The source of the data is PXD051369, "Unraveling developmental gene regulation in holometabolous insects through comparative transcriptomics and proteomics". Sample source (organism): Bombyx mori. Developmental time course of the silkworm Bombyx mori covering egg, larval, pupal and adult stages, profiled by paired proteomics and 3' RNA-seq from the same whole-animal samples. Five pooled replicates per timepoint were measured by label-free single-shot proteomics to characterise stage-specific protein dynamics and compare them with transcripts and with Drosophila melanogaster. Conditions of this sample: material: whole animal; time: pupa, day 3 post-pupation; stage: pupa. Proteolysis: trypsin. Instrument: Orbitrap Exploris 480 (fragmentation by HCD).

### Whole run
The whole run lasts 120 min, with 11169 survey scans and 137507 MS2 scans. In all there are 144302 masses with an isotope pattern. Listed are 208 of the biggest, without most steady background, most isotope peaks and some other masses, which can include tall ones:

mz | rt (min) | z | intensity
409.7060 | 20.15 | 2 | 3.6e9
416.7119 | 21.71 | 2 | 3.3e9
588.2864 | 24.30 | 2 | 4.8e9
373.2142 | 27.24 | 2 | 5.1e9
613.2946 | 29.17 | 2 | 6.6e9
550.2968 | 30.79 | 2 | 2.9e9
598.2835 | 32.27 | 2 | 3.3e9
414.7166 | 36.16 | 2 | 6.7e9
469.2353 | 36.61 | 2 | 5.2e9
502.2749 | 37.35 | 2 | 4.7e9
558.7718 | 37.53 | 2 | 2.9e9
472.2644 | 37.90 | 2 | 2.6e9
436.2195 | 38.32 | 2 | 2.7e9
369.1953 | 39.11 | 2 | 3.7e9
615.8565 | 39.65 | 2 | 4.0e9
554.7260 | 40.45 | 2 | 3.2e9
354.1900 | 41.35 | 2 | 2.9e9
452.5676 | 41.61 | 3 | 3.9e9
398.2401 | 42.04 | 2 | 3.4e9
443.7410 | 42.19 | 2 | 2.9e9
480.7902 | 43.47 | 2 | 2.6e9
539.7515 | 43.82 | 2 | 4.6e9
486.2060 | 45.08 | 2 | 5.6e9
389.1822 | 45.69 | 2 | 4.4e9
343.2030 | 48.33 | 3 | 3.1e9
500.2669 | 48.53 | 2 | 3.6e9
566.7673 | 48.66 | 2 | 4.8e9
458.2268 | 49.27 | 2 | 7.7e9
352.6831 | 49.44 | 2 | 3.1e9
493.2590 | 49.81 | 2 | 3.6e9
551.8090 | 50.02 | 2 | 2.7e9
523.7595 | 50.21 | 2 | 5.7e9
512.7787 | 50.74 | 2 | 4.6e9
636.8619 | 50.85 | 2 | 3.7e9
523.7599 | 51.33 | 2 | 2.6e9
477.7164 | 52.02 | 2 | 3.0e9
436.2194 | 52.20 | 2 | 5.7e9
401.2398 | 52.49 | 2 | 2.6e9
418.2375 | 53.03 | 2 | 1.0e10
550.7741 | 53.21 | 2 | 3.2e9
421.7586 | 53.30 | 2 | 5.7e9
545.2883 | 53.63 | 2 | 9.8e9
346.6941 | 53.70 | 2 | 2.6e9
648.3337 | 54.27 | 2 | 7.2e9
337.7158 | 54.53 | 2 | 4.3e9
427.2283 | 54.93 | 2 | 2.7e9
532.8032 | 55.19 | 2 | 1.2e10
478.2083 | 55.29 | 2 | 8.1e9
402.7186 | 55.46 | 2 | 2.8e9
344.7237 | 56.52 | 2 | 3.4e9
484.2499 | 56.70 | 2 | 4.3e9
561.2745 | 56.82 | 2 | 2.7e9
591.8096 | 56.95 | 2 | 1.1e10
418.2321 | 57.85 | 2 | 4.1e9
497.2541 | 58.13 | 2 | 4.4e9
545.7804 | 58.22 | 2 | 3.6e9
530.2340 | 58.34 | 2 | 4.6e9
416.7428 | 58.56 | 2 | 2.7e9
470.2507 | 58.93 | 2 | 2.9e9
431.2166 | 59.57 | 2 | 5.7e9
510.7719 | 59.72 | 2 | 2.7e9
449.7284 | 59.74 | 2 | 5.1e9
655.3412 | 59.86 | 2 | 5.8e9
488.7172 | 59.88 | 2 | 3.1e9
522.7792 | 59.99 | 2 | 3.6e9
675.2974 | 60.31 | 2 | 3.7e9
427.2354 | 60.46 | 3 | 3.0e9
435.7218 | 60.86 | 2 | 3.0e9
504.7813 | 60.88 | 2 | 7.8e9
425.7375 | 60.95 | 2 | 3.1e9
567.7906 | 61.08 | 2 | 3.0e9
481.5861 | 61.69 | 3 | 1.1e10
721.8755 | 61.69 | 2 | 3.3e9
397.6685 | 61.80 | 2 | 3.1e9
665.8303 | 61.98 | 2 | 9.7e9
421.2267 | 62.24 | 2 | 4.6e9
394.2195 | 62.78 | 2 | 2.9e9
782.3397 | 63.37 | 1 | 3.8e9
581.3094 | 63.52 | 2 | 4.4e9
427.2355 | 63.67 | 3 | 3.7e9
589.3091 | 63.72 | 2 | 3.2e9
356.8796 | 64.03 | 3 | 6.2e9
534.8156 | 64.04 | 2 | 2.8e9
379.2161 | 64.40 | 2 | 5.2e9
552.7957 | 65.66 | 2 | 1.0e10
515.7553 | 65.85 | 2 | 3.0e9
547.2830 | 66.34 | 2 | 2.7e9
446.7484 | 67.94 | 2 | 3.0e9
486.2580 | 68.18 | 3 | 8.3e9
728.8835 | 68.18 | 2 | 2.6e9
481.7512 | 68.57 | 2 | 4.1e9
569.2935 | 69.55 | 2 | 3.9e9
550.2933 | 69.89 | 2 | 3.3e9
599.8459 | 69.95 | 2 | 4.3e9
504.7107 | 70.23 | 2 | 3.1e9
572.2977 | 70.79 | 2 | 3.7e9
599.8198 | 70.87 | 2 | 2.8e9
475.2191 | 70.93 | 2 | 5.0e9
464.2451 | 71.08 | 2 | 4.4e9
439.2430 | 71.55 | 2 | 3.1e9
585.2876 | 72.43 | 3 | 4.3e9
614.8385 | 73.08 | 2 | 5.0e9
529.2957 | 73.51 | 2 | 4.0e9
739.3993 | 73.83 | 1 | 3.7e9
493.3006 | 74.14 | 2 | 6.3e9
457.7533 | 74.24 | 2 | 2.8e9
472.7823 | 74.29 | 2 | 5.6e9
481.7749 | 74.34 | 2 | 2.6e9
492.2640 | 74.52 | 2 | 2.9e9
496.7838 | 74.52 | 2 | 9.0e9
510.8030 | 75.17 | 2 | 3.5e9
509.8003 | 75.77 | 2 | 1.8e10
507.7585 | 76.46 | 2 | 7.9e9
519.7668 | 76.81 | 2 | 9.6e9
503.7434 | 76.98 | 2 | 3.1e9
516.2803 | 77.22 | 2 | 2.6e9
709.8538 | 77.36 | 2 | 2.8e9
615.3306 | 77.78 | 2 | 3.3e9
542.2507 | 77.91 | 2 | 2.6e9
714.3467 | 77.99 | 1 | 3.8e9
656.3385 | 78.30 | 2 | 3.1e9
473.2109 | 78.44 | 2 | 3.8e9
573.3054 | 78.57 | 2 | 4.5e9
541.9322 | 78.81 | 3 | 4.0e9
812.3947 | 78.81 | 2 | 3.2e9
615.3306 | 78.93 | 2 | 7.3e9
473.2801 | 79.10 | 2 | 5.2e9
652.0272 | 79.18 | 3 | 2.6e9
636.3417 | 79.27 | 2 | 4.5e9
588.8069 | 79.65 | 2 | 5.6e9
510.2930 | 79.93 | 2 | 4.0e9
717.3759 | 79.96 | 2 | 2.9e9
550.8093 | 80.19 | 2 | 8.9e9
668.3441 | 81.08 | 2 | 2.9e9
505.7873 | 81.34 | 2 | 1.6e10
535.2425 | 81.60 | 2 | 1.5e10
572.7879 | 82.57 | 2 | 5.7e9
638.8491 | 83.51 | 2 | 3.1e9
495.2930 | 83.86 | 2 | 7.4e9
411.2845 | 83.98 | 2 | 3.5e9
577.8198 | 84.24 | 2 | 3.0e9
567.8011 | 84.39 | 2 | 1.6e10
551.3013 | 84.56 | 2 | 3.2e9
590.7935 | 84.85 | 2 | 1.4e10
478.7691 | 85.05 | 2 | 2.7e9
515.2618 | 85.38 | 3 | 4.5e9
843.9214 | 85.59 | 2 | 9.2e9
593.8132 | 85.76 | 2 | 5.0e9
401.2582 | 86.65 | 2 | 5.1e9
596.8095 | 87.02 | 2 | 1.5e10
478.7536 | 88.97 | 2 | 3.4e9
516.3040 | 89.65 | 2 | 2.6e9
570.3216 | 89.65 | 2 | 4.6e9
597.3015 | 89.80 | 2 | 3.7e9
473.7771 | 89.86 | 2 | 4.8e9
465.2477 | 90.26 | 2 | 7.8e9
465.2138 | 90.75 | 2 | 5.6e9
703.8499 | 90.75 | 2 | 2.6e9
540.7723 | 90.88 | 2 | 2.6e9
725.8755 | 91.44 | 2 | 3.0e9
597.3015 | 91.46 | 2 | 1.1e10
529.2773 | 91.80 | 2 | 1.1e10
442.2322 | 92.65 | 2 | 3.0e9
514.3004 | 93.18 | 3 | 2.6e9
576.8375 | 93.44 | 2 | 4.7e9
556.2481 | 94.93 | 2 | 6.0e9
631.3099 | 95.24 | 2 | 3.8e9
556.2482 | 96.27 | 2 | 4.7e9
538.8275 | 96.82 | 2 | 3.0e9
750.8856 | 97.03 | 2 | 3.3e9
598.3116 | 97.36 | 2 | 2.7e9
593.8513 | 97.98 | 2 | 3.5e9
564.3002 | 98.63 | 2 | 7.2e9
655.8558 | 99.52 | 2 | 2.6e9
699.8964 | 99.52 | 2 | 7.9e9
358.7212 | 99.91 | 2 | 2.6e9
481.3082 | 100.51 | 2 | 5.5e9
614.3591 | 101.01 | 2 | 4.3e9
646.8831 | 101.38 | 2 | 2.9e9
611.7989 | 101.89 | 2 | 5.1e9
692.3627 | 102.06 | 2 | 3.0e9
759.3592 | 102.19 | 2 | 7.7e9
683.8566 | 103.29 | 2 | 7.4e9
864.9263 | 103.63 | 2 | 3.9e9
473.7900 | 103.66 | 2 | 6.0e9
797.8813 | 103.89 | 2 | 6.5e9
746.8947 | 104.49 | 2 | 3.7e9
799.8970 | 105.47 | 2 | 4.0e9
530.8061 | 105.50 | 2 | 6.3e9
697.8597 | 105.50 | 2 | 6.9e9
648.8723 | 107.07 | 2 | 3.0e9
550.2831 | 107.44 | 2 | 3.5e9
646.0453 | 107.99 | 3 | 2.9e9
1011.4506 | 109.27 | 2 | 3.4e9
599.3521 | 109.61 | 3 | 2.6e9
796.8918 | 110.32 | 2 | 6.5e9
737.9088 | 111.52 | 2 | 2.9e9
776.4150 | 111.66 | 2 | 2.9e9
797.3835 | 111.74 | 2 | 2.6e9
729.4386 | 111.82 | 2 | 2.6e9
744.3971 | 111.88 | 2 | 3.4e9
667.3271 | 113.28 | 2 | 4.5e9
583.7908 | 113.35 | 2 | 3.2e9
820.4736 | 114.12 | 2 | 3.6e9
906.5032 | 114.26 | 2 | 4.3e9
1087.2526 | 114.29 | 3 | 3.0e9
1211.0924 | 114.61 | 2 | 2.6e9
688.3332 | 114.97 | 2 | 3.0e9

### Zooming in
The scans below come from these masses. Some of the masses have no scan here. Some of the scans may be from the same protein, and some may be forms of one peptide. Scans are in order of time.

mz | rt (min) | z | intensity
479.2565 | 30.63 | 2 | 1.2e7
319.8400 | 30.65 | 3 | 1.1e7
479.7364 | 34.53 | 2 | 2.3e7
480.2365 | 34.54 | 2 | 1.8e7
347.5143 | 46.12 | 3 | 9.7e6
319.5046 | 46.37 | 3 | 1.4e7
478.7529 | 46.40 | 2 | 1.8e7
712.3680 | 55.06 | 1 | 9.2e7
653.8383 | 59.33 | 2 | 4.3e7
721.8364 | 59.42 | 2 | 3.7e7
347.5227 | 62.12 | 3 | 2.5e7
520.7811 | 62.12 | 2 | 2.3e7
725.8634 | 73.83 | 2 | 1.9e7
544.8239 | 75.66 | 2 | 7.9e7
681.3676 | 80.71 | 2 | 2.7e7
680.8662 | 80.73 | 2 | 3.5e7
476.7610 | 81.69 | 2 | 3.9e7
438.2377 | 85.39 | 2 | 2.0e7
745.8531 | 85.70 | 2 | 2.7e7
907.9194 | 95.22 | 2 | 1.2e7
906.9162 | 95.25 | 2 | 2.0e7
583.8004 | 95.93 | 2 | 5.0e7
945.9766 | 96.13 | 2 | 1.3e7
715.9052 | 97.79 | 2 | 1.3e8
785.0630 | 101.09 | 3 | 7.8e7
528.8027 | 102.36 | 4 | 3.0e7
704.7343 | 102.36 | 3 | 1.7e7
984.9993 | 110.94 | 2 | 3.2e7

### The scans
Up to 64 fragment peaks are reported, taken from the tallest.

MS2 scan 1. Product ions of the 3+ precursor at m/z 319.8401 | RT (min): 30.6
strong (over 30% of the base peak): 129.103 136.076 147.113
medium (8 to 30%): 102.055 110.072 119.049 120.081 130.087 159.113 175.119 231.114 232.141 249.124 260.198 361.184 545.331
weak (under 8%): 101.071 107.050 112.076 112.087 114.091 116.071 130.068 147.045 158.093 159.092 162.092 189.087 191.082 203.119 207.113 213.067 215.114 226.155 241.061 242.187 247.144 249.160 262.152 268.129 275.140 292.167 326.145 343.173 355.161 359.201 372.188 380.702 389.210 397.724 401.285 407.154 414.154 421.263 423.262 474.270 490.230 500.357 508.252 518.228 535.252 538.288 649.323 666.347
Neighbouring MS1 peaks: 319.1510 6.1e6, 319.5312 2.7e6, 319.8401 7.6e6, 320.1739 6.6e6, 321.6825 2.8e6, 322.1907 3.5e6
Match: YKQDYIK [99%]
Source protein: beta-mannosidase (A0A8R1WI97)
Assigned peaks: imm Q = 101.071, y1-H2O = 129.103, y1-NH3 = 130.087, imm Y = 136.076, y1 = 147.113, y2-H2O = 242.187, y2 = 260.198, b4^2+ = 268.129, b2-NH3 = 275.140, b2 = 292.167, int KQD = 372.188, y6-NH3^2+ = 389.210, y6^2+ = 397.724, y3 = 423.262, b4-NH3 = 518.228, b4 = 535.252, y4 = 538.288, y5-NH3 = 649.323, y5 = 666.347

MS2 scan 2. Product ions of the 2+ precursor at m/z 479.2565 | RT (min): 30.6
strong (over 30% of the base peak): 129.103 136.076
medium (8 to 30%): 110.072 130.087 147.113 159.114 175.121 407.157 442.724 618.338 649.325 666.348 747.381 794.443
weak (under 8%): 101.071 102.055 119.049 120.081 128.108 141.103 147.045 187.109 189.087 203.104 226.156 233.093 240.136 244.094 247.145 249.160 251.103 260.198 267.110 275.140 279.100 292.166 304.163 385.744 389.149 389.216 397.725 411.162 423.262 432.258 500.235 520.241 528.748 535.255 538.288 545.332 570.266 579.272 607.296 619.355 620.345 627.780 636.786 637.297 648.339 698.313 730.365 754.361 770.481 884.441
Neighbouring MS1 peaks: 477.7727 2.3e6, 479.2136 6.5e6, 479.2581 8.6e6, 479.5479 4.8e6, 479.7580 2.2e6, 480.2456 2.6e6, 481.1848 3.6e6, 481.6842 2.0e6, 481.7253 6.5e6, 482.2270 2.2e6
The same neutral mass as scan 1, in a different charge state and at about the same time. Shared peaks include that scan's b2, b4, y1, y2, y3, y4, y5 and y6^2+.
Match: YKQDYIK [99%]
Source protein: beta-mannosidase (A0A8R1WI97)
Assigned peaks: imm Q = 101.071, y1-H2O = 129.103, y1-NH3 = 130.087, imm Y = 136.076, y1 = 147.113, int QD = 244.094, y2 = 260.198, b2-NH3 = 275.140, b2 = 292.166, y6-NH3^2+ = 389.216, y6^2+ = 397.725, int QDY = 407.157, y3 = 423.262, int QDYI = 520.241, b4 = 535.255, y4 = 538.288, y5-H2O = 648.339, y5-NH3 = 649.325, y5 = 666.348, b5 = 698.313, y6 = 794.443
Probably co-isolated: YDTGDHEWKER (3+), giving y1 = 175.121, b2 = 279.100, y2 = 304.163, y3 = 432.258, y4 = 618.338, y5 = 747.381, y6 = 884.441

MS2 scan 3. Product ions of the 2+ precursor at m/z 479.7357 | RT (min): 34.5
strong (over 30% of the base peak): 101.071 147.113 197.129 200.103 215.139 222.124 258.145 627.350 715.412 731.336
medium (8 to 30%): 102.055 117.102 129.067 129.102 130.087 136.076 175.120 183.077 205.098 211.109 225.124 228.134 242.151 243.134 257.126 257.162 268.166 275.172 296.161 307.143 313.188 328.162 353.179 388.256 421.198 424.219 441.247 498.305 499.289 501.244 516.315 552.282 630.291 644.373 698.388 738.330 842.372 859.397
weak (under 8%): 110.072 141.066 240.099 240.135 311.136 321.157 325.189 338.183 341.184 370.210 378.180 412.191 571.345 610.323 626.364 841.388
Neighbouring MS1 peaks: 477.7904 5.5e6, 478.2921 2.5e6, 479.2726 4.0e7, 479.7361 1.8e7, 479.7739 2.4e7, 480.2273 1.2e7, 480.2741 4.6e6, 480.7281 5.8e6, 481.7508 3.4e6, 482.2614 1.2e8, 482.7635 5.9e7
Match: VQTEYYR [99%]
Source protein: beta-mannosidase (A0A8R1WI97)
Assigned peaks: imm Q = 101.071, imm E = 102.055, imm Y = 136.076, y1 = 175.120, b2-NH3 = 211.109, b2 = 228.134, y2-NH3 = 321.157, y2 = 338.183, y6-H2O^2+ = 421.198, y3 = 501.244, y4 = 630.291, y5 = 731.336, y6-H2O = 841.388, y6-NH3 = 842.372, y6 = 859.397

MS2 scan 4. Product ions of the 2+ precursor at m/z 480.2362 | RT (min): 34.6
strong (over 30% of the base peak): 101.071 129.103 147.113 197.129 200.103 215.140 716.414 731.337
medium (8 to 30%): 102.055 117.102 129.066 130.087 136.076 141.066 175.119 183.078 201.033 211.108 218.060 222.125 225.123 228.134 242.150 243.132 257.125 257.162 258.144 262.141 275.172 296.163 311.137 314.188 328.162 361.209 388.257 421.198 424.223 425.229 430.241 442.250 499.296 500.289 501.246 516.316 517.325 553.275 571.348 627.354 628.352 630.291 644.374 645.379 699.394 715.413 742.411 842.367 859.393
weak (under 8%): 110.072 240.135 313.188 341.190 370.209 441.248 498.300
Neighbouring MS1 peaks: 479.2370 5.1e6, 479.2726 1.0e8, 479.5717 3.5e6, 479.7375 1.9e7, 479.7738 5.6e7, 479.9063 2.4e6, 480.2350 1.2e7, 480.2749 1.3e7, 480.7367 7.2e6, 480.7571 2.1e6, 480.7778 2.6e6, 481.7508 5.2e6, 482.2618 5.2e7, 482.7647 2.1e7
Match: VQTEYYR isolated at M+1 [95%]
Source protein: beta-mannosidase (A0A8R1WI97)
Assigned peaks: imm Q = 101.071, imm E = 102.055, imm Y = 136.076, y1 = 175.119, b2-NH3 = 211.108, b2 = 228.134, y6-H2O^2+ = 421.198, y3 = 501.246, y4 = 630.291, y5 = 731.337, y6-NH3 = 842.367, y6 = 859.393

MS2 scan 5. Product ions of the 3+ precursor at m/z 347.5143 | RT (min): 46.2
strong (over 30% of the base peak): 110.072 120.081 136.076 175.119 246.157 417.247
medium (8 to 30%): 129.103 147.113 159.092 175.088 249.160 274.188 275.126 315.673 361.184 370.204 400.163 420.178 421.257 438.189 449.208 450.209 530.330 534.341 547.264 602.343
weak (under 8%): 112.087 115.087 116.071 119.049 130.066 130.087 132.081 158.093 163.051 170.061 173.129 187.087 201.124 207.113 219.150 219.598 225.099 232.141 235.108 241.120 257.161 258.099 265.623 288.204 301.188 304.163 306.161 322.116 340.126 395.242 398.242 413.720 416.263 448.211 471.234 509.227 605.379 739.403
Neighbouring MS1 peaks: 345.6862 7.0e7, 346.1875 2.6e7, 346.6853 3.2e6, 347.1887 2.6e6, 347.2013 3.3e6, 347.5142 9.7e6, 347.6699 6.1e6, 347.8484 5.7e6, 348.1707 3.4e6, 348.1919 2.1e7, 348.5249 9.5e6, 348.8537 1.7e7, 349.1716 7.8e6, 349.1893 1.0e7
Match: VDSHWQLR [99%]
Source protein: beta-mannosidase (A0A8R1WI97)
Assigned peaks: imm H = 110.072, imm R-NH3 = 112.087, y1-NH3 = 158.093, imm W = 159.092, y1 = 175.119, y2 = 288.204, y5^2+ = 370.204, y6^2+ = 413.720, y3 = 416.263, y7^2+ = 471.234, y4 = 602.343, y5 = 739.403
Probably co-isolated: HHYALFVR (3+), giving y2 = 274.188, b2 = 275.126, y3 = 421.257, b3 = 438.189, b4 = 509.227, y4 = 534.341, y5 = 605.379

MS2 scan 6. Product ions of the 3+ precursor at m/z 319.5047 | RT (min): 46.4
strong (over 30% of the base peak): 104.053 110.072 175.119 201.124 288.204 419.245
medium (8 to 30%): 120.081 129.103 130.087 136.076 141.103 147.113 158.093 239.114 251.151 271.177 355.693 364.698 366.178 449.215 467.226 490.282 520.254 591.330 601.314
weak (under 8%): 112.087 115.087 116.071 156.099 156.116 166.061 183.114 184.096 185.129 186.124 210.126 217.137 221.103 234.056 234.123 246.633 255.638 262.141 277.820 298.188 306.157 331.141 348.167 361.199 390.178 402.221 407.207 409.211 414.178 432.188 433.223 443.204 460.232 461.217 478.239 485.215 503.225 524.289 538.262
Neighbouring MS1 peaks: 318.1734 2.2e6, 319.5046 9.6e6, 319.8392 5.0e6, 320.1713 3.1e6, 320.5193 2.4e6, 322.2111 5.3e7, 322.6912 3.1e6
Match: DIHTAMLR [99%]
Source protein: beta-mannosidase (A0A8R1WI97)
Assigned peaks: imm M = 104.053, imm H = 110.072, imm R-NH3 = 112.087, y1-NH3 = 158.093, y1 = 175.119, a2 = 201.124, y3^2+ = 210.126, int HT-H2O = 221.103, int HT = 239.114, int IH = 251.151, y2-NH3 = 271.177, y2 = 288.204, b3-H2O = 348.167, y6-H2O^2+ = 355.693, y6^2+ = 364.698, b3 = 366.178, y3-NH3 = 402.221, y3 = 419.245, b4-H2O = 449.215, b4 = 467.226, y4 = 490.282, b5-H2O = 520.254, b5 = 538.262, y5 = 591.330

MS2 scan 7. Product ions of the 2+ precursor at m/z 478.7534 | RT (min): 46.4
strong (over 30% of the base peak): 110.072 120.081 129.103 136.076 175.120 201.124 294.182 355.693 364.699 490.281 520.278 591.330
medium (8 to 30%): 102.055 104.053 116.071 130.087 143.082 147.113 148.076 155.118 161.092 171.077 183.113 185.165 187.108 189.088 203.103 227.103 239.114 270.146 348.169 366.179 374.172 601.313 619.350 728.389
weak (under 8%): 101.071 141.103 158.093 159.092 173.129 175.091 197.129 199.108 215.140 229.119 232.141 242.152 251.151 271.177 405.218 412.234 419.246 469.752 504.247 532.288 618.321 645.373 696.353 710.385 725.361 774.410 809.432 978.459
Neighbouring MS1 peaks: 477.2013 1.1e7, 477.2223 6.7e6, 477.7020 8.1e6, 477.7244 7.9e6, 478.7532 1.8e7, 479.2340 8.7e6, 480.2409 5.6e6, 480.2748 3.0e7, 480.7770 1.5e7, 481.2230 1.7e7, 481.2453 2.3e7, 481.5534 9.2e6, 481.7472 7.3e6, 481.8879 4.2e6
The same neutral mass as scan 6, at another charge and at about the same time. The peaks in common include that scan's b3, y1, y3, y4, y5 and y6^2+.
Match: DIHTAMLR [99%]
Source protein: beta-mannosidase (A0A8R1WI97)
Assigned peaks: imm M = 104.053, imm H = 110.072, y1-NH3 = 158.093, y1 = 175.120, a2 = 201.124, b2 = 229.119, int HT = 239.114, int IH = 251.151, y2-NH3 = 271.177, b3-H2O = 348.169, y6-H2O^2+ = 355.693, y6^2+ = 364.699, b3 = 366.179, y7-H2O^2+ = 412.234, y3 = 419.246, parent-H2O^2+ = 469.752, y4 = 490.281, y5 = 591.330, y6-H2O = 710.385, y6 = 728.389

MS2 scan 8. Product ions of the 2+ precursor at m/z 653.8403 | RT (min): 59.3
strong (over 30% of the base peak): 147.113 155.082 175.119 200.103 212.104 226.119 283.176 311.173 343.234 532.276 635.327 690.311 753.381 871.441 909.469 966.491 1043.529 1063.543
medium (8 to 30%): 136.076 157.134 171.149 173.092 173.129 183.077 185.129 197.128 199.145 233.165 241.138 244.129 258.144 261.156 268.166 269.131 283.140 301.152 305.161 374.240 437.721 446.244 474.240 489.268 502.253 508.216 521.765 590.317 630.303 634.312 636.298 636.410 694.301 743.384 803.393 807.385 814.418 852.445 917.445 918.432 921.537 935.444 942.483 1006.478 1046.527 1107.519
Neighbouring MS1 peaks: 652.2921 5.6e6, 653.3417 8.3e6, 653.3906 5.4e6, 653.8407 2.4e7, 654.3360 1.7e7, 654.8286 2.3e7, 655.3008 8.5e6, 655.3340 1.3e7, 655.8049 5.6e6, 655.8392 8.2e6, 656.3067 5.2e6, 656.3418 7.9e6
Match: GSVPGGVYTDLNK [90%]
Source protein: beta-mannosidase (A0A8R1WI97)
Assigned peaks: imm Y = 136.076, y1 = 147.113, int PGG = 212.104, b3-H2O = 226.119, b3 = 244.129, y2 = 261.156, int VPGG = 311.173, y3 = 374.240, y4 = 489.268, y10^2+ = 532.276, y5 = 590.317, y6 = 753.381, y7 = 852.445, y8 = 909.469, y9 = 966.491, y10 = 1063.543

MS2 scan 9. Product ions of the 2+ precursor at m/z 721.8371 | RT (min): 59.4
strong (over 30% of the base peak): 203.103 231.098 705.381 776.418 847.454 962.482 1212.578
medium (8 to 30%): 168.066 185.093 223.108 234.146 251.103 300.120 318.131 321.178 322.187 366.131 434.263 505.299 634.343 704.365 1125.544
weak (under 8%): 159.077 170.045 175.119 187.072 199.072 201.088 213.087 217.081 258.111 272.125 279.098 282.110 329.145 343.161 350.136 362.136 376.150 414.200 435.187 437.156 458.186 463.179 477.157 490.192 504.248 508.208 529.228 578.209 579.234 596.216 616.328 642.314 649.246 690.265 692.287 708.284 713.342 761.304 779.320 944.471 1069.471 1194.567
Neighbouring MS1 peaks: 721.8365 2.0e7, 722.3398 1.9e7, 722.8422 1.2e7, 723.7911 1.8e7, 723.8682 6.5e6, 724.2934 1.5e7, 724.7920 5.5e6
Match: TESYDAAAEALSSK [99%]
Source protein: beta-mannosidase (A0A8R1WI97)
Assigned peaks: int DA-CO = 159.077, int DA = 187.072, int ES-H2O = 199.072, int AE = 201.088, a2 = 203.103, b2-H2O = 213.087, int ES = 217.081, int SY-CO = 223.108, b2 = 231.098, y2 = 234.146, int SY = 251.103, int DAA = 258.111, int AAE = 272.125, int YD = 279.098, b3-H2O = 300.120, b3 = 318.131, y3 = 321.178, int DAAA = 329.145, int AAAE = 343.161, int YDA = 350.136, int SYD = 366.131, y4 = 434.263, b4-H2O = 463.179, y5 = 505.299, b5-H2O = 578.209, b5 = 596.216, y6-H2O = 616.328, y6 = 634.343, b6-H2O = 649.246, y7 = 705.381, y8 = 776.418, y9 = 847.454, y10-H2O = 944.471, y10 = 962.482, y11 = 1125.544, y12-H2O = 1194.567, y12 = 1212.578

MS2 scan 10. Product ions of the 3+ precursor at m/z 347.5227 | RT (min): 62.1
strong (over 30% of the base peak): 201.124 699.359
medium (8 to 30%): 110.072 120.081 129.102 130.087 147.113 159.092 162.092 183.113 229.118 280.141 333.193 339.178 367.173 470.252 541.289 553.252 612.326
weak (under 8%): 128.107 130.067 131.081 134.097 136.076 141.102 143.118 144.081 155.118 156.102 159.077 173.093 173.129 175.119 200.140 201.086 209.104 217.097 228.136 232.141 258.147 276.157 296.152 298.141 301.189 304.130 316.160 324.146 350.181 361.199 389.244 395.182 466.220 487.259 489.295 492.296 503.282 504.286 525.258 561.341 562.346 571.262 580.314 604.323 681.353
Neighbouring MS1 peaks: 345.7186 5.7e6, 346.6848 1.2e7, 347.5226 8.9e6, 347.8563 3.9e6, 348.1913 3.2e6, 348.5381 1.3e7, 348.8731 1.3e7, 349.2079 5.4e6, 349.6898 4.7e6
Match: LDLSAAHWK [99%]
Source protein: beta-mannosidase (A0A8R1WI97)
Assigned peaks: imm H = 110.072, y1-H2O = 129.102, y1-NH3 = 130.087, int SA-CO = 131.081, y1 = 147.113, int SA = 159.077, imm W = 159.092, a2 = 201.124, int AH = 209.104, b2 = 229.118, int AAH = 280.141, int HW-CO = 296.152, int HW = 324.146, y2 = 333.193, y6^2+ = 350.181, int SAAH = 367.173, int AHW = 395.182, int AAHW = 466.220, y3 = 470.252, y4 = 541.289, y5 = 612.326, y6-H2O = 681.353, y6 = 699.359

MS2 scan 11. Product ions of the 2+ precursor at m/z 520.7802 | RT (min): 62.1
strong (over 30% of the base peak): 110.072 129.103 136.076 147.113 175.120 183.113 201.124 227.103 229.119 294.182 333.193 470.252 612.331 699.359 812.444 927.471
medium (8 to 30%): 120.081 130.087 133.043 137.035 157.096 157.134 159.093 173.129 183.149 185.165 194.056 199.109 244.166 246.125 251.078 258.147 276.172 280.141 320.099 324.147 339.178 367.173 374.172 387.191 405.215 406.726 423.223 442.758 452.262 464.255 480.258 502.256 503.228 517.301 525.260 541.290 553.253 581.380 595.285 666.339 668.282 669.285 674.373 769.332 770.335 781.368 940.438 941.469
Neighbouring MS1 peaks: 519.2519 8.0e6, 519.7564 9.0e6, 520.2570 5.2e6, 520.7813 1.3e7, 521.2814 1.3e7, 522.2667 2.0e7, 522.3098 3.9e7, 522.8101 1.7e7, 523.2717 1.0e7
The same neutral mass as scan 10, at another charge and at about the same time. Shared peaks include scan 10's b2, y1, y2, y3, y4, y5 and y6.
Match: LDLSAAHWK [99%]
Source protein: beta-mannosidase (A0A8R1WI97)
Assigned peaks: imm H = 110.072, y1-H2O = 129.103, y1-NH3 = 130.087, y1 = 147.113, imm W = 159.093, a2 = 201.124, b2 = 229.119, int AAH = 280.141, int HW = 324.147, y2 = 333.193, int SAAH = 367.173, int DLSA = 387.191, y7^2+ = 406.726, y3 = 470.252, y4 = 541.290, y5 = 612.331, y6 = 699.359, y7 = 812.444, y8 = 927.471

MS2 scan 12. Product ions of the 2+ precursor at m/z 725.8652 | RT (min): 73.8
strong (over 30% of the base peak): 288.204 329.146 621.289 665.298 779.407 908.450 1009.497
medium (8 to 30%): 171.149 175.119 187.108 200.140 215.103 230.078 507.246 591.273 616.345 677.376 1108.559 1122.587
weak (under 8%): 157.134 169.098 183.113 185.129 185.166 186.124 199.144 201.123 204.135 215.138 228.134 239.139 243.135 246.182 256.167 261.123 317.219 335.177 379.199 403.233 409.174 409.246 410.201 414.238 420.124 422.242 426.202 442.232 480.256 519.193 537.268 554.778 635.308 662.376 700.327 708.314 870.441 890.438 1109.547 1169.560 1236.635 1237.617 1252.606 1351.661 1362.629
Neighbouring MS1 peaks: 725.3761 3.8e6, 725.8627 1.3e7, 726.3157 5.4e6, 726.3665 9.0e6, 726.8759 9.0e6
Match: VDNLTEYNVDIR [99%]
Source protein: beta-mannosidase (A0A8R1WI97)
Assigned peaks: y1 = 175.119, a2 = 187.108, int NL-CO = 200.140, b2 = 215.103, int LT = 215.138, int NL = 228.134, int DN = 230.078, y2 = 288.204, b3 = 329.146, y3 = 403.233, a4 = 414.238, b4 = 442.232, int LTEY = 507.246, y5 = 616.345, y6 = 779.407, y7-H2O = 890.438, y7 = 908.450, y8 = 1009.497, y9 = 1122.587, y10 = 1236.635, y11 = 1351.661

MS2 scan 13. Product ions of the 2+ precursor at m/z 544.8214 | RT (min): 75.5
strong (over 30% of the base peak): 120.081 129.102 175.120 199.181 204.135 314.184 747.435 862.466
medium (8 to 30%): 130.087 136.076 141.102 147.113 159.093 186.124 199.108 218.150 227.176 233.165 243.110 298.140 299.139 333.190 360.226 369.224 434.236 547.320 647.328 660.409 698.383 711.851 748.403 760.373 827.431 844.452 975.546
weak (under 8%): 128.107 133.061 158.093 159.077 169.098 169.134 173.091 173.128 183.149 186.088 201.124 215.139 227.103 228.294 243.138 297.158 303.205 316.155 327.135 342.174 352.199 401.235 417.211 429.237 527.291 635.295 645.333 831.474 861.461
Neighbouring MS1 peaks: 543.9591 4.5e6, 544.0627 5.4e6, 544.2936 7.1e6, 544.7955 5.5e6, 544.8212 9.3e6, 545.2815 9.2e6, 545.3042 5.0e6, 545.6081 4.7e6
Match: IIDSLLTSAR [99%]
Source protein: beta-mannosidase (A0A8R1WI97)
Assigned peaks: y1-NH3 = 158.093, y1 = 175.120, a2 = 199.181, b2 = 227.176, y3 = 333.190, y4-NH3 = 417.211, b4 = 429.237, y4 = 434.236, y5 = 547.320, y6 = 660.409, y7 = 747.435, y8-H2O = 844.452, y8 = 862.466, y9 = 975.546

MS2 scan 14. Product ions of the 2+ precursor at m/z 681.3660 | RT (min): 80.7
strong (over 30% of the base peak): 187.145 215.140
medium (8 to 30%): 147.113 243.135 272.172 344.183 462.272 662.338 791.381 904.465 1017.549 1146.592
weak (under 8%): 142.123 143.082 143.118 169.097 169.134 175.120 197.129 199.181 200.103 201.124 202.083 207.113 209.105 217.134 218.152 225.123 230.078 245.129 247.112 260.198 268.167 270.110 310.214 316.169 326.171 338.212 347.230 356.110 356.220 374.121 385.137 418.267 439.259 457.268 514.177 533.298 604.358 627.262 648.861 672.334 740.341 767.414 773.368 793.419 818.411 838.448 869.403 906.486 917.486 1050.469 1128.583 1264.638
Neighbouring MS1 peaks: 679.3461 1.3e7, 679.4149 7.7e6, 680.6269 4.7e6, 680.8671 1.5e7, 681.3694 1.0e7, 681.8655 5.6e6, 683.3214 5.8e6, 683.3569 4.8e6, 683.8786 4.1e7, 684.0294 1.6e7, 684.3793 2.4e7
Match: TIELIEEDASIK isolated at M+1 [99%]
Source protein: beta-mannosidase (A0A8R1WI97)
Assigned peaks: y1 = 147.113, a2 = 187.145, b2-H2O = 197.129, int SI = 201.124, b2 = 215.140, int IE-H2O = 225.123, int IE = 243.135, y2 = 260.198, b3-H2O = 326.171, b3 = 344.183, y3 = 347.230, int EED-H2O = 356.110, int IEL = 356.220, int EED = 374.121, y4 = 418.267, b4-H2O = 439.259, b4 = 457.268, y5 = 533.298, y6 = 662.338, y7-H2O = 773.368, y7 = 791.381, y8 = 904.465, y9 = 1017.549, y10-H2O = 1128.583, y10 = 1146.592

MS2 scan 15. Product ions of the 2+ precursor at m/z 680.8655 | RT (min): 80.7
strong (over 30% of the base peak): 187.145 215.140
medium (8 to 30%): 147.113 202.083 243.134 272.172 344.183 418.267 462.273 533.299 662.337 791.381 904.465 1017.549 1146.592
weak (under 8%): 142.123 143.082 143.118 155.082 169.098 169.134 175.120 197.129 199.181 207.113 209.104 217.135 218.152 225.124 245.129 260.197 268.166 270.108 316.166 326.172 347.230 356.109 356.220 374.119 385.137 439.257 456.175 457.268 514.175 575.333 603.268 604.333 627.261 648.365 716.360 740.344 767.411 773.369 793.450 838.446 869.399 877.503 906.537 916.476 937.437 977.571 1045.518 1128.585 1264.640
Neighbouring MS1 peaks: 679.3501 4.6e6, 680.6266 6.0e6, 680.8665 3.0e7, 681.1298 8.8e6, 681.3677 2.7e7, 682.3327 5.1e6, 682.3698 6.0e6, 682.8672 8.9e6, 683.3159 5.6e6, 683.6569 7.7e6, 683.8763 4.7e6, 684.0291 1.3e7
Match: TIELIEEDASIK [99%]
Source protein: beta-mannosidase (A0A8R1WI97)
Assigned peaks: y1 = 147.113, a2 = 187.145, b2-H2O = 197.129, b2 = 215.140, int IE-H2O = 225.124, int IE = 243.134, y2 = 260.197, b3-H2O = 326.172, b3 = 344.183, y3 = 347.230, int EED-H2O = 356.109, int IEL = 356.220, int EED = 374.119, y4 = 418.267, b4-H2O = 439.257, b4 = 457.268, y5 = 533.299, y6 = 662.337, y7-H2O = 773.369, y7 = 791.381, y8 = 904.465, y9 = 1017.549, y10-H2O = 1128.585, y10 = 1146.592

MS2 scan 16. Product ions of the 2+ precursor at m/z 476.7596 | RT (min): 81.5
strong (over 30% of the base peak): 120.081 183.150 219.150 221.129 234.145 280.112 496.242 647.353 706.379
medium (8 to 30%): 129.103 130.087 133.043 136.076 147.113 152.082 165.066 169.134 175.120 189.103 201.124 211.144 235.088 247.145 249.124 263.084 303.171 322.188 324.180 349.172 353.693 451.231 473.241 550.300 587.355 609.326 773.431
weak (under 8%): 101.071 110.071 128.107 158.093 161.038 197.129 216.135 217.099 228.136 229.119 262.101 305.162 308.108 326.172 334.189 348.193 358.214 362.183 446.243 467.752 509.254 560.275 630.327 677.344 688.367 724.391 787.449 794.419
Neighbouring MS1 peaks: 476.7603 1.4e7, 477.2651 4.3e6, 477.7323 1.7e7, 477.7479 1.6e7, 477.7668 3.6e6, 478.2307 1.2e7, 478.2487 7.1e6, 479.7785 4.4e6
Match: FVPIFDSK [95%]
Source protein: beta-mannosidase (A0A8R1WI97)
Assigned peaks: imm F = 120.081, y1-H2O = 129.103, y1-NH3 = 130.087, y1 = 147.113, y2-H2O = 216.135, a2 = 219.150, y2 = 234.145, b2 = 247.145, y3 = 349.172, y6^2+ = 353.693, int PIF = 358.214, parent-H2O^2+ = 467.752, int PIFD = 473.241, y4 = 496.242, int PIFDS = 560.275, y5 = 609.326, y6-H2O = 688.367, y6 = 706.379

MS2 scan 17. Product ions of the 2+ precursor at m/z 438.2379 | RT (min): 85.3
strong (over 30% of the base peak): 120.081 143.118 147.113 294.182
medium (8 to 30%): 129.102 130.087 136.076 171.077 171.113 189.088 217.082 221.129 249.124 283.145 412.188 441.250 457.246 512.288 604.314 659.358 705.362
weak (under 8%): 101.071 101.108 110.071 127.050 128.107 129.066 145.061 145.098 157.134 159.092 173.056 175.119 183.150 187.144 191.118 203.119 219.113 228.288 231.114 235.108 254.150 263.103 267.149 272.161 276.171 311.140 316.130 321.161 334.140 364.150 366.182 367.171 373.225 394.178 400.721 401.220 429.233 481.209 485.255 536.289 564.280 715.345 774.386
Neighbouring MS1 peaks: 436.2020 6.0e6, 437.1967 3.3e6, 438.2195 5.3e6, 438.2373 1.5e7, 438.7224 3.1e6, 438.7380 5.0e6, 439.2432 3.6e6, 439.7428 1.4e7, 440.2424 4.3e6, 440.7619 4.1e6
Match: GLTFYFK [85%]; anything else [15%]
Source protein: beta-mannosidase (A0A8R1WI97)
Assigned peaks: imm K = 101.108, imm F = 120.081, y1-H2O = 129.102, y1-NH3 = 130.087, imm Y = 136.076, a2 = 143.118, y1 = 147.113, b2 = 171.113, int TF-CO = 221.129, int TF-H2O = 231.114, int TF = 249.124, b3-H2O = 254.150, b3 = 272.161, y2-H2O = 276.171, int FY-CO = 283.145, y2 = 294.182, int FY = 311.140, int TFY-H2O = 394.178, y6-H2O^2+ = 400.721, b4-H2O = 401.220, int TFY = 412.188, parent-H2O^2+ = 429.233, y3 = 457.246, b5-H2O = 564.280, y4 = 604.314, y5 = 705.362

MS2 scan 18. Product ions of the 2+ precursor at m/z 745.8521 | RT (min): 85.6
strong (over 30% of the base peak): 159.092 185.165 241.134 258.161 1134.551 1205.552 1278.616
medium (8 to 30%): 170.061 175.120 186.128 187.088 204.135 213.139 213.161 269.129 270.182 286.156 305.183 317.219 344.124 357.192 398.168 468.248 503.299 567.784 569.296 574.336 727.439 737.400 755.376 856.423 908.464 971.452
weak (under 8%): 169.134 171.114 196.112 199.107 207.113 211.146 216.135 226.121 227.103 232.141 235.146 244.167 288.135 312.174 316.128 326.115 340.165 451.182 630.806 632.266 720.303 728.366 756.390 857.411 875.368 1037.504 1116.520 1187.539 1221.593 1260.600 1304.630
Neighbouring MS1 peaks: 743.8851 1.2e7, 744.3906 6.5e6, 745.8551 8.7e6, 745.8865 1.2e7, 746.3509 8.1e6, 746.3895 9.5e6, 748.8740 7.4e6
Match: WVAYDTWTYTGK [99%]
Source protein: beta-mannosidase (A0A8R1WI97)
Assigned peaks: imm W = 159.092, y2 = 204.135, a2 = 258.161, b2 = 286.156, y3 = 305.183, b3 = 357.192, int AYDT = 451.182, y4 = 468.248, y5 = 569.296, y6 = 755.376, y7 = 856.423, y8 = 971.452, y10-H2O = 1187.539, y10 = 1205.552, y11 = 1304.630

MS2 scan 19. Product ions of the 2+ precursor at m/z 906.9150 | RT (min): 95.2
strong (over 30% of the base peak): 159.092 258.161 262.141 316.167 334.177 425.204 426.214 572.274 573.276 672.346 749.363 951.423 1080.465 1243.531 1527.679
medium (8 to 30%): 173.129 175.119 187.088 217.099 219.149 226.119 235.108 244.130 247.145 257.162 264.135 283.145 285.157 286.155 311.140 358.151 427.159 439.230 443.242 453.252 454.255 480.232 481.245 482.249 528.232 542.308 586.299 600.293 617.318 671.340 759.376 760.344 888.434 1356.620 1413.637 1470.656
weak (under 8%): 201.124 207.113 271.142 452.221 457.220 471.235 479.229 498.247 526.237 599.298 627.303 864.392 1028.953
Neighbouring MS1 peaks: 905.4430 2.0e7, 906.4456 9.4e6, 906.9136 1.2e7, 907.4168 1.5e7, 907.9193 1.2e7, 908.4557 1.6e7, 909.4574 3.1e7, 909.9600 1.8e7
Match: VWGGGIYESDYFYTR [99%]
Source protein: beta-mannosidase (A0A8R1WI97)
Assigned peaks: imm W = 159.092, y1 = 175.119, a2 = 258.161, int GGGI = 285.157, b2 = 286.155, int GIY = 334.177, int WGGG = 358.151, y3 = 439.230, b5 = 457.220, y4 = 586.299, y5 = 749.363, y6 = 864.392, y7 = 951.423, y8 = 1080.465, y9 = 1243.531, y10 = 1356.620, y11 = 1413.637, y12 = 1470.656, y13 = 1527.679

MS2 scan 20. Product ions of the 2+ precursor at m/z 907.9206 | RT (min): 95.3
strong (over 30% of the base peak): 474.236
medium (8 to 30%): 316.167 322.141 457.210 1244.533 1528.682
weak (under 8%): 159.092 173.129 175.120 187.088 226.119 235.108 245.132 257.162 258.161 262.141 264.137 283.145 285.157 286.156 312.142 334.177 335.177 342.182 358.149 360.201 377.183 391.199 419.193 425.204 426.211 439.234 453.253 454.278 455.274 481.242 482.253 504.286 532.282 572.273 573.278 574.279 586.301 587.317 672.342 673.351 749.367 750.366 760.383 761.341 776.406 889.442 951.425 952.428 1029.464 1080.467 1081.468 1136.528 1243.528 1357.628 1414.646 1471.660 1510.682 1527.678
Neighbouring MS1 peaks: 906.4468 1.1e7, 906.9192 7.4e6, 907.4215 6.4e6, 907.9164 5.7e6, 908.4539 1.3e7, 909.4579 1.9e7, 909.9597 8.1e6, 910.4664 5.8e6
Match: VWGGGIYESDYFYTR isolated at M+2 [98%]
Source protein: beta-mannosidase (A0A8R1WI97)
Assigned peaks: imm W = 159.092, y1 = 175.120, a2 = 258.161, b2 = 286.156, y3 = 439.234, y4 = 586.301, y5 = 749.367, y5 13C = 750.366, y7 = 951.425, y7 13C = 952.428, y8 = 1080.467, y8 13C = 1081.468, y9 = 1243.528, y9 13C = 1244.533, y13 = 1527.678, y13 13C = 1528.682

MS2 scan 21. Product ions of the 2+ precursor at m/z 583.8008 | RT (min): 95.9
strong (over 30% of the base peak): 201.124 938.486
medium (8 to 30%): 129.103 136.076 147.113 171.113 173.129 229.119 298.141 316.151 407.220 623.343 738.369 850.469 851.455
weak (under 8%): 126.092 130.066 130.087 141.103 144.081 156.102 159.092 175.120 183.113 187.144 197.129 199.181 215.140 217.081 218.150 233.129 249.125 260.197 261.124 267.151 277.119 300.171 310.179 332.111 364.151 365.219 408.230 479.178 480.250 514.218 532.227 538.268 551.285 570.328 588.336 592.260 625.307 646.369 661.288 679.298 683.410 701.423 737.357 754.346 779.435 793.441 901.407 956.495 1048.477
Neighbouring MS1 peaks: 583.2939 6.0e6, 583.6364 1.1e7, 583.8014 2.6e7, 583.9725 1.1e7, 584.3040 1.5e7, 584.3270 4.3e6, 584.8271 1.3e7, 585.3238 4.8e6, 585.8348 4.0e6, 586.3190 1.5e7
Match: DLSLDSEFLK [99%]
Source protein: beta-mannosidase (A0A8R1WI97)
Assigned peaks: y1-H2O = 129.103, y1-NH3 = 130.087, y1 = 147.113, a2 = 201.124, int SE = 217.081, b2 = 229.119, int EF-CO = 249.125, y2 = 260.197, int EF = 277.119, b3-H2O = 298.141, b3 = 316.151, int DSE = 332.111, int SEF = 364.151, int DSEF = 479.178, y5 = 623.343, y6 = 738.369, y7 = 851.455, y8 = 938.486
Probably co-isolated: KISATSIFFESMPYK (3+), giving y2 = 310.179, y4 = 538.268, b6 = 588.336, y5 = 625.307, b7 = 701.423, y6 = 754.346

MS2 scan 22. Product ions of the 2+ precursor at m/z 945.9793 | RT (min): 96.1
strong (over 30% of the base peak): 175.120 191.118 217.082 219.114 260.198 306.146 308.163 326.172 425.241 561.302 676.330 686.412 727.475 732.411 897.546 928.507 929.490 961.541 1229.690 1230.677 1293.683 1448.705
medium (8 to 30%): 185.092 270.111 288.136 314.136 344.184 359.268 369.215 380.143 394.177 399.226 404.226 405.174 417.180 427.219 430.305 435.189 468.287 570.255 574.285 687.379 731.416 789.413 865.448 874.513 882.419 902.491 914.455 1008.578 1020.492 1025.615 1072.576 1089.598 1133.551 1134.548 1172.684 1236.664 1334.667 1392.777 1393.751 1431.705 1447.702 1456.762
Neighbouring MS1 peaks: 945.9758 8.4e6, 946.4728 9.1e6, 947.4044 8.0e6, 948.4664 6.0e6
Match: FASEYGFQSM[+15.9949]PSLAVLK [90%]
Source protein: beta-mannosidase (A0A8R1WI97)
Assigned peaks: a2 = 191.118, b2 = 219.114, y2 = 260.198, b3-H2O = 288.136, b3 = 306.146, y3 = 359.268, int PSLA = 369.215, int SEY = 380.143, b4-H2O = 417.180, y4 = 430.305, b4 = 435.189, int PSLAV = 468.287, y7 = 727.475, y8 = 874.513, y9-CH4SO = 897.546, y9 = 961.541, y10-NH3 = 1072.576, y10 = 1089.598, y12-CH4SO = 1229.690, y11 = 1236.664, y12 = 1293.683, y13 = 1456.762

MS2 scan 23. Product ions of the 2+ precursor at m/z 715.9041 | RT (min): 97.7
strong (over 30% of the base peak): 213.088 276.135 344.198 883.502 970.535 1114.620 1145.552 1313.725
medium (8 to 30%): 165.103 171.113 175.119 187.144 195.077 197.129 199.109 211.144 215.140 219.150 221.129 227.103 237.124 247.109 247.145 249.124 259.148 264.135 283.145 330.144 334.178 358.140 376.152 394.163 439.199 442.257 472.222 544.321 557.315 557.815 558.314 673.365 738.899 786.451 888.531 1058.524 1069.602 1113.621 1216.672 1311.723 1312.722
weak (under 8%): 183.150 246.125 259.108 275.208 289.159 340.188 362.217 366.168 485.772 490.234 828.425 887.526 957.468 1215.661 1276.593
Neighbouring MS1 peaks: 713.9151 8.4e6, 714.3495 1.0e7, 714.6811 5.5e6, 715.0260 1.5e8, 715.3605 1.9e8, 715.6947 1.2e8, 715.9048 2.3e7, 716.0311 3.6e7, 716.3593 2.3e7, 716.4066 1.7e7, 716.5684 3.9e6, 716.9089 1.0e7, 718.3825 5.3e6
Match: ITFVSPIEAANIR [99%]
Source protein: beta-mannosidase (A0A8R1WI97)
Assigned peaks: y1 = 175.119, a2 = 187.144, b2-H2O = 197.129, b2 = 215.140, int FVS = 334.178, int PIE = 340.188, b3-H2O = 344.198, y8^2+ = 442.257, y9^2+ = 485.772, y5 = 544.321, y6 = 673.365, y7 = 786.451, y8 = 883.502, y9 = 970.535, y10 = 1069.602, y11 = 1216.672

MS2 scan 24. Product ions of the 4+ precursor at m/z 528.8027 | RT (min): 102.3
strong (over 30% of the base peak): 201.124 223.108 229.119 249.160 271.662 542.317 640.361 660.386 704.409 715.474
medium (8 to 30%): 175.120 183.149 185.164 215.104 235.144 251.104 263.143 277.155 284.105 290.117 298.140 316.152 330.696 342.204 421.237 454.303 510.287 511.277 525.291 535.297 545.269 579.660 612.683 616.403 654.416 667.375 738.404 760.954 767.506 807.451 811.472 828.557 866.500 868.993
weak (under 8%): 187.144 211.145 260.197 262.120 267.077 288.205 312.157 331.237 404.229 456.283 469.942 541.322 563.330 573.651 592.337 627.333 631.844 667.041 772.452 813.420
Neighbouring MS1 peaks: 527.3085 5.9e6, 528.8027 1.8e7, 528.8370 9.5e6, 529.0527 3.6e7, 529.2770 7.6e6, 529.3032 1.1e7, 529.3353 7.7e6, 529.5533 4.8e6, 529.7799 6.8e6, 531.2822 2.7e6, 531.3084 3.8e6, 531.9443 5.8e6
Match: LYVDTIKPIVEALDPNRR [99%]
Source protein: beta-mannosidase (A0A8R1WI97)
Assigned peaks: y1 = 175.120, int PI-CO = 183.149, int PI = 211.145, int VD = 215.104, a2 = 249.160, y4^2+ = 271.662, b2 = 277.155, int VDT-H2O = 298.140, int VDT = 316.152, y7^2+ = 421.237, y12^3+ = 469.942, y4-NH3 = 525.291, y9^2+ = 535.297, y14^3+ = 541.322, y4 = 542.317, b10-NH3^2+ = 563.330, y15^3+ = 579.660, y16^3+ = 612.683, y11-NH3^2+ = 631.844, y11^2+ = 640.361, y17^3+ = 667.041, y17^3+ 13C = 667.375, y12^2+ = 704.409, y13^2+ = 760.954, y14^2+ = 811.472, y15^2+ = 868.993
Probably co-isolated: DLIVATIALK (2+), giving b2 = 229.119, y2 = 260.197, y3 = 331.237, b3 = 342.204, y6 = 616.403, y7 = 715.474, y8 = 828.557

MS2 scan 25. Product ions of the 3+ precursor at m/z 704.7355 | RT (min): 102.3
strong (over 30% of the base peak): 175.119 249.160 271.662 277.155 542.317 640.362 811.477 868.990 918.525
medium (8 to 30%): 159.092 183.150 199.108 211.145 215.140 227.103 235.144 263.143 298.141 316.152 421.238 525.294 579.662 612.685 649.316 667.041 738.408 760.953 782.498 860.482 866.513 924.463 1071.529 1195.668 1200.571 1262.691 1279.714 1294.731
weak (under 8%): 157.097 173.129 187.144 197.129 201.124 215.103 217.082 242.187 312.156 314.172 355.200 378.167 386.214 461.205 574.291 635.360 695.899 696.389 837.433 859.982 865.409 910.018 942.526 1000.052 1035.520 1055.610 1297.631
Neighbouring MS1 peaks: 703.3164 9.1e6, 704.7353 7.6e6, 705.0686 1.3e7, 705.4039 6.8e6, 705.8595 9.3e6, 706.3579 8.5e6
Same neutral mass as scan 24, at another charge and at about the same time. Shared peaks include that scan's y7^2+, y11^2+, y13^2+, y14^2+, y15^2+, y15^3+, y16^3+ and y17^3+.
Match: LYVDTIKPIVEALDPNRR [99%]
Source protein: beta-mannosidase (A0A8R1WI97)
Assigned peaks: y1 = 175.119, int PI-CO = 183.150, int TI-CO = 187.144, int TI-H2O = 197.129, int PI = 211.145, int VD = 215.103, int TI = 215.140, int DT = 217.082, int YV-CO = 235.144, int IK = 242.187, a2 = 249.160, int YV = 263.143, y4^2+ = 271.662, b2 = 277.155, int VDT-H2O = 298.141, int EAL = 314.172, int VDT = 316.152, int YVD = 378.167, y7^2+ = 421.238, y4-NH3 = 525.294, y4 = 542.317, b5-H2O = 574.291, y15^3+ = 579.662, y16^3+ = 612.685, y11^2+ = 640.362, y17^3+ = 667.041, y12-NH3^2+ = 695.899, y13^2+ = 760.953, y14^2+ = 811.477, y15-H2O^2+ = 859.982, y15-NH3^2+ = 860.482, y15^2+ = 868.990, y16-NH3^2+ = 910.018, y16^2+ = 918.525, y17^2+ = 1000.052, y11-NH3 = 1262.691, y11 = 1279.714

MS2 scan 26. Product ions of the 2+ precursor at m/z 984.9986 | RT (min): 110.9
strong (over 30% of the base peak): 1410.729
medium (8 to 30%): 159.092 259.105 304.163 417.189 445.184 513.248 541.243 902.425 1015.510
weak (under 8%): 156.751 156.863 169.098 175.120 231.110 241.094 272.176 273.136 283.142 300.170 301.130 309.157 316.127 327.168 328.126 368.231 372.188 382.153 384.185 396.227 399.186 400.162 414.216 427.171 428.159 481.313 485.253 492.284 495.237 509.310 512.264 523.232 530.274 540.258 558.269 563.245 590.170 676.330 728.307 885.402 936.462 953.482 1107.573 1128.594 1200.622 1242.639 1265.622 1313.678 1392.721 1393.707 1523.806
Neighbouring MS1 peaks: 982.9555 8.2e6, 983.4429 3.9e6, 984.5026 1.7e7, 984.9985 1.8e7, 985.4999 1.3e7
Match: GSNWIPANILPELGSDER isolated at M+1 [99%]
Source protein: beta-mannosidase (A0A8R1WI97)
Assigned peaks: imm W = 159.092, int PA = 169.098, y1 = 175.120, a3 = 231.110, b3-H2O = 241.094, b3 = 259.105, int WI-CO = 272.176, int NW-CO = 273.136, int PAN = 283.142, int WI = 300.170, int NW = 301.130, y2 = 304.163, int IPAN = 396.227, int NWI = 414.216, a4 = 417.189, b4-H2O = 427.171, b4-NH3 = 428.159, b4 = 445.184, int PANIL = 509.310, a5 = 530.274, b5-H2O = 540.258, b5-NH3 = 541.243, b5 = 558.269, y5 = 563.245, y6 = 676.330, y8-NH3 = 885.402, y8 = 902.425, b9-NH3 = 936.462, b9 = 953.482, y9 = 1015.510, y10 = 1128.594, y11 = 1242.639, y12 = 1313.678, y13-H2O = 1392.721, y13-NH3 = 1393.707, y13 = 1410.729, y14 = 1523.806

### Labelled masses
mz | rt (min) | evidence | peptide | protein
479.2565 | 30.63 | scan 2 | YKQDYIK | beta-mannosidase (A0A8R1WI97)
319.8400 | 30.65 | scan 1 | YKQDYIK | beta-mannosidase (A0A8R1WI97)
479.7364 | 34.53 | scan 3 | VQTEYYR | beta-mannosidase (A0A8R1WI97)
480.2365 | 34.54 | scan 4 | VQTEYYR isolated at M+1 | beta-mannosidase (A0A8R1WI97)
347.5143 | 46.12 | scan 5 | VDSHWQLR | beta-mannosidase (A0A8R1WI97)
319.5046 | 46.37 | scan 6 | DIHTAMLR | beta-mannosidase (A0A8R1WI97)
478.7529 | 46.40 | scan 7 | DIHTAMLR | beta-mannosidase (A0A8R1WI97)
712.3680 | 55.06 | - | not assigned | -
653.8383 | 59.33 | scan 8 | GSVPGGVYTDLNK | beta-mannosidase (A0A8R1WI97)
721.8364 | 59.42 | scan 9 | TESYDAAAEALSSK | beta-mannosidase (A0A8R1WI97)
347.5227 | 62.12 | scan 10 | LDLSAAHWK | beta-mannosidase (A0A8R1WI97)
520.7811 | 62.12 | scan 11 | LDLSAAHWK | beta-mannosidase (A0A8R1WI97)
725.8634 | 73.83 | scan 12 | VDNLTEYNVDIR | beta-mannosidase (A0A8R1WI97)
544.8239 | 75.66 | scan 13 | IIDSLLTSAR | beta-mannosidase (A0A8R1WI97)
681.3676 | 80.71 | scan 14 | TIELIEEDASIK isolated at M+1 | beta-mannosidase (A0A8R1WI97)
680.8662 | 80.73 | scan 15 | TIELIEEDASIK | beta-mannosidase (A0A8R1WI97)
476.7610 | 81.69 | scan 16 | FVPIFDSK | beta-mannosidase (A0A8R1WI97)
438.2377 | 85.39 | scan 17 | GLTFYFK | beta-mannosidase (A0A8R1WI97)
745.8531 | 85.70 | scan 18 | WVAYDTWTYTGK | beta-mannosidase (A0A8R1WI97)
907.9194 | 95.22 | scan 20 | VWGGGIYESDYFYTR isolated at M+2 | beta-mannosidase (A0A8R1WI97)
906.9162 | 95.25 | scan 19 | VWGGGIYESDYFYTR | beta-mannosidase (A0A8R1WI97)
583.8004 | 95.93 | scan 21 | DLSLDSEFLK | beta-mannosidase (A0A8R1WI97)
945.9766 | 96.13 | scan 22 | FASEYGFQSM[+15.9949]PSLAVLK | beta-mannosidase (A0A8R1WI97)
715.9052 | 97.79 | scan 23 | ITFVSPIEAANIR | beta-mannosidase (A0A8R1WI97)
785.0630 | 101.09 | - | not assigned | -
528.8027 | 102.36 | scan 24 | LYVDTIKPIVEALDPNRR | beta-mannosidase (A0A8R1WI97)
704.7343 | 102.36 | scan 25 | LYVDTIKPIVEALDPNRR | beta-mannosidase (A0A8R1WI97)
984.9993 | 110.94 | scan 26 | GSNWIPANILPELGSDER isolated at M+1 | beta-mannosidase (A0A8R1WI97)

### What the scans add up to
- Scans 1, 2, 3, 4, 5, 6, 7, 8, 9, 10, 11, 12, 13, 14, 15, 16, 17, 18, 19, 20, 21, 22, 23, 24, 25 and 26: 19 peptides of beta-mannosidase (A0A8R1WI97). These scans cover residues 26-34, 46-58, 76-87, 147-159, 227-234, 332-343, 352-358, 368-418, 491-515, 565-581, 589-598, 645-651, 720-727, 743-756 and 820-831 of its 888 residues.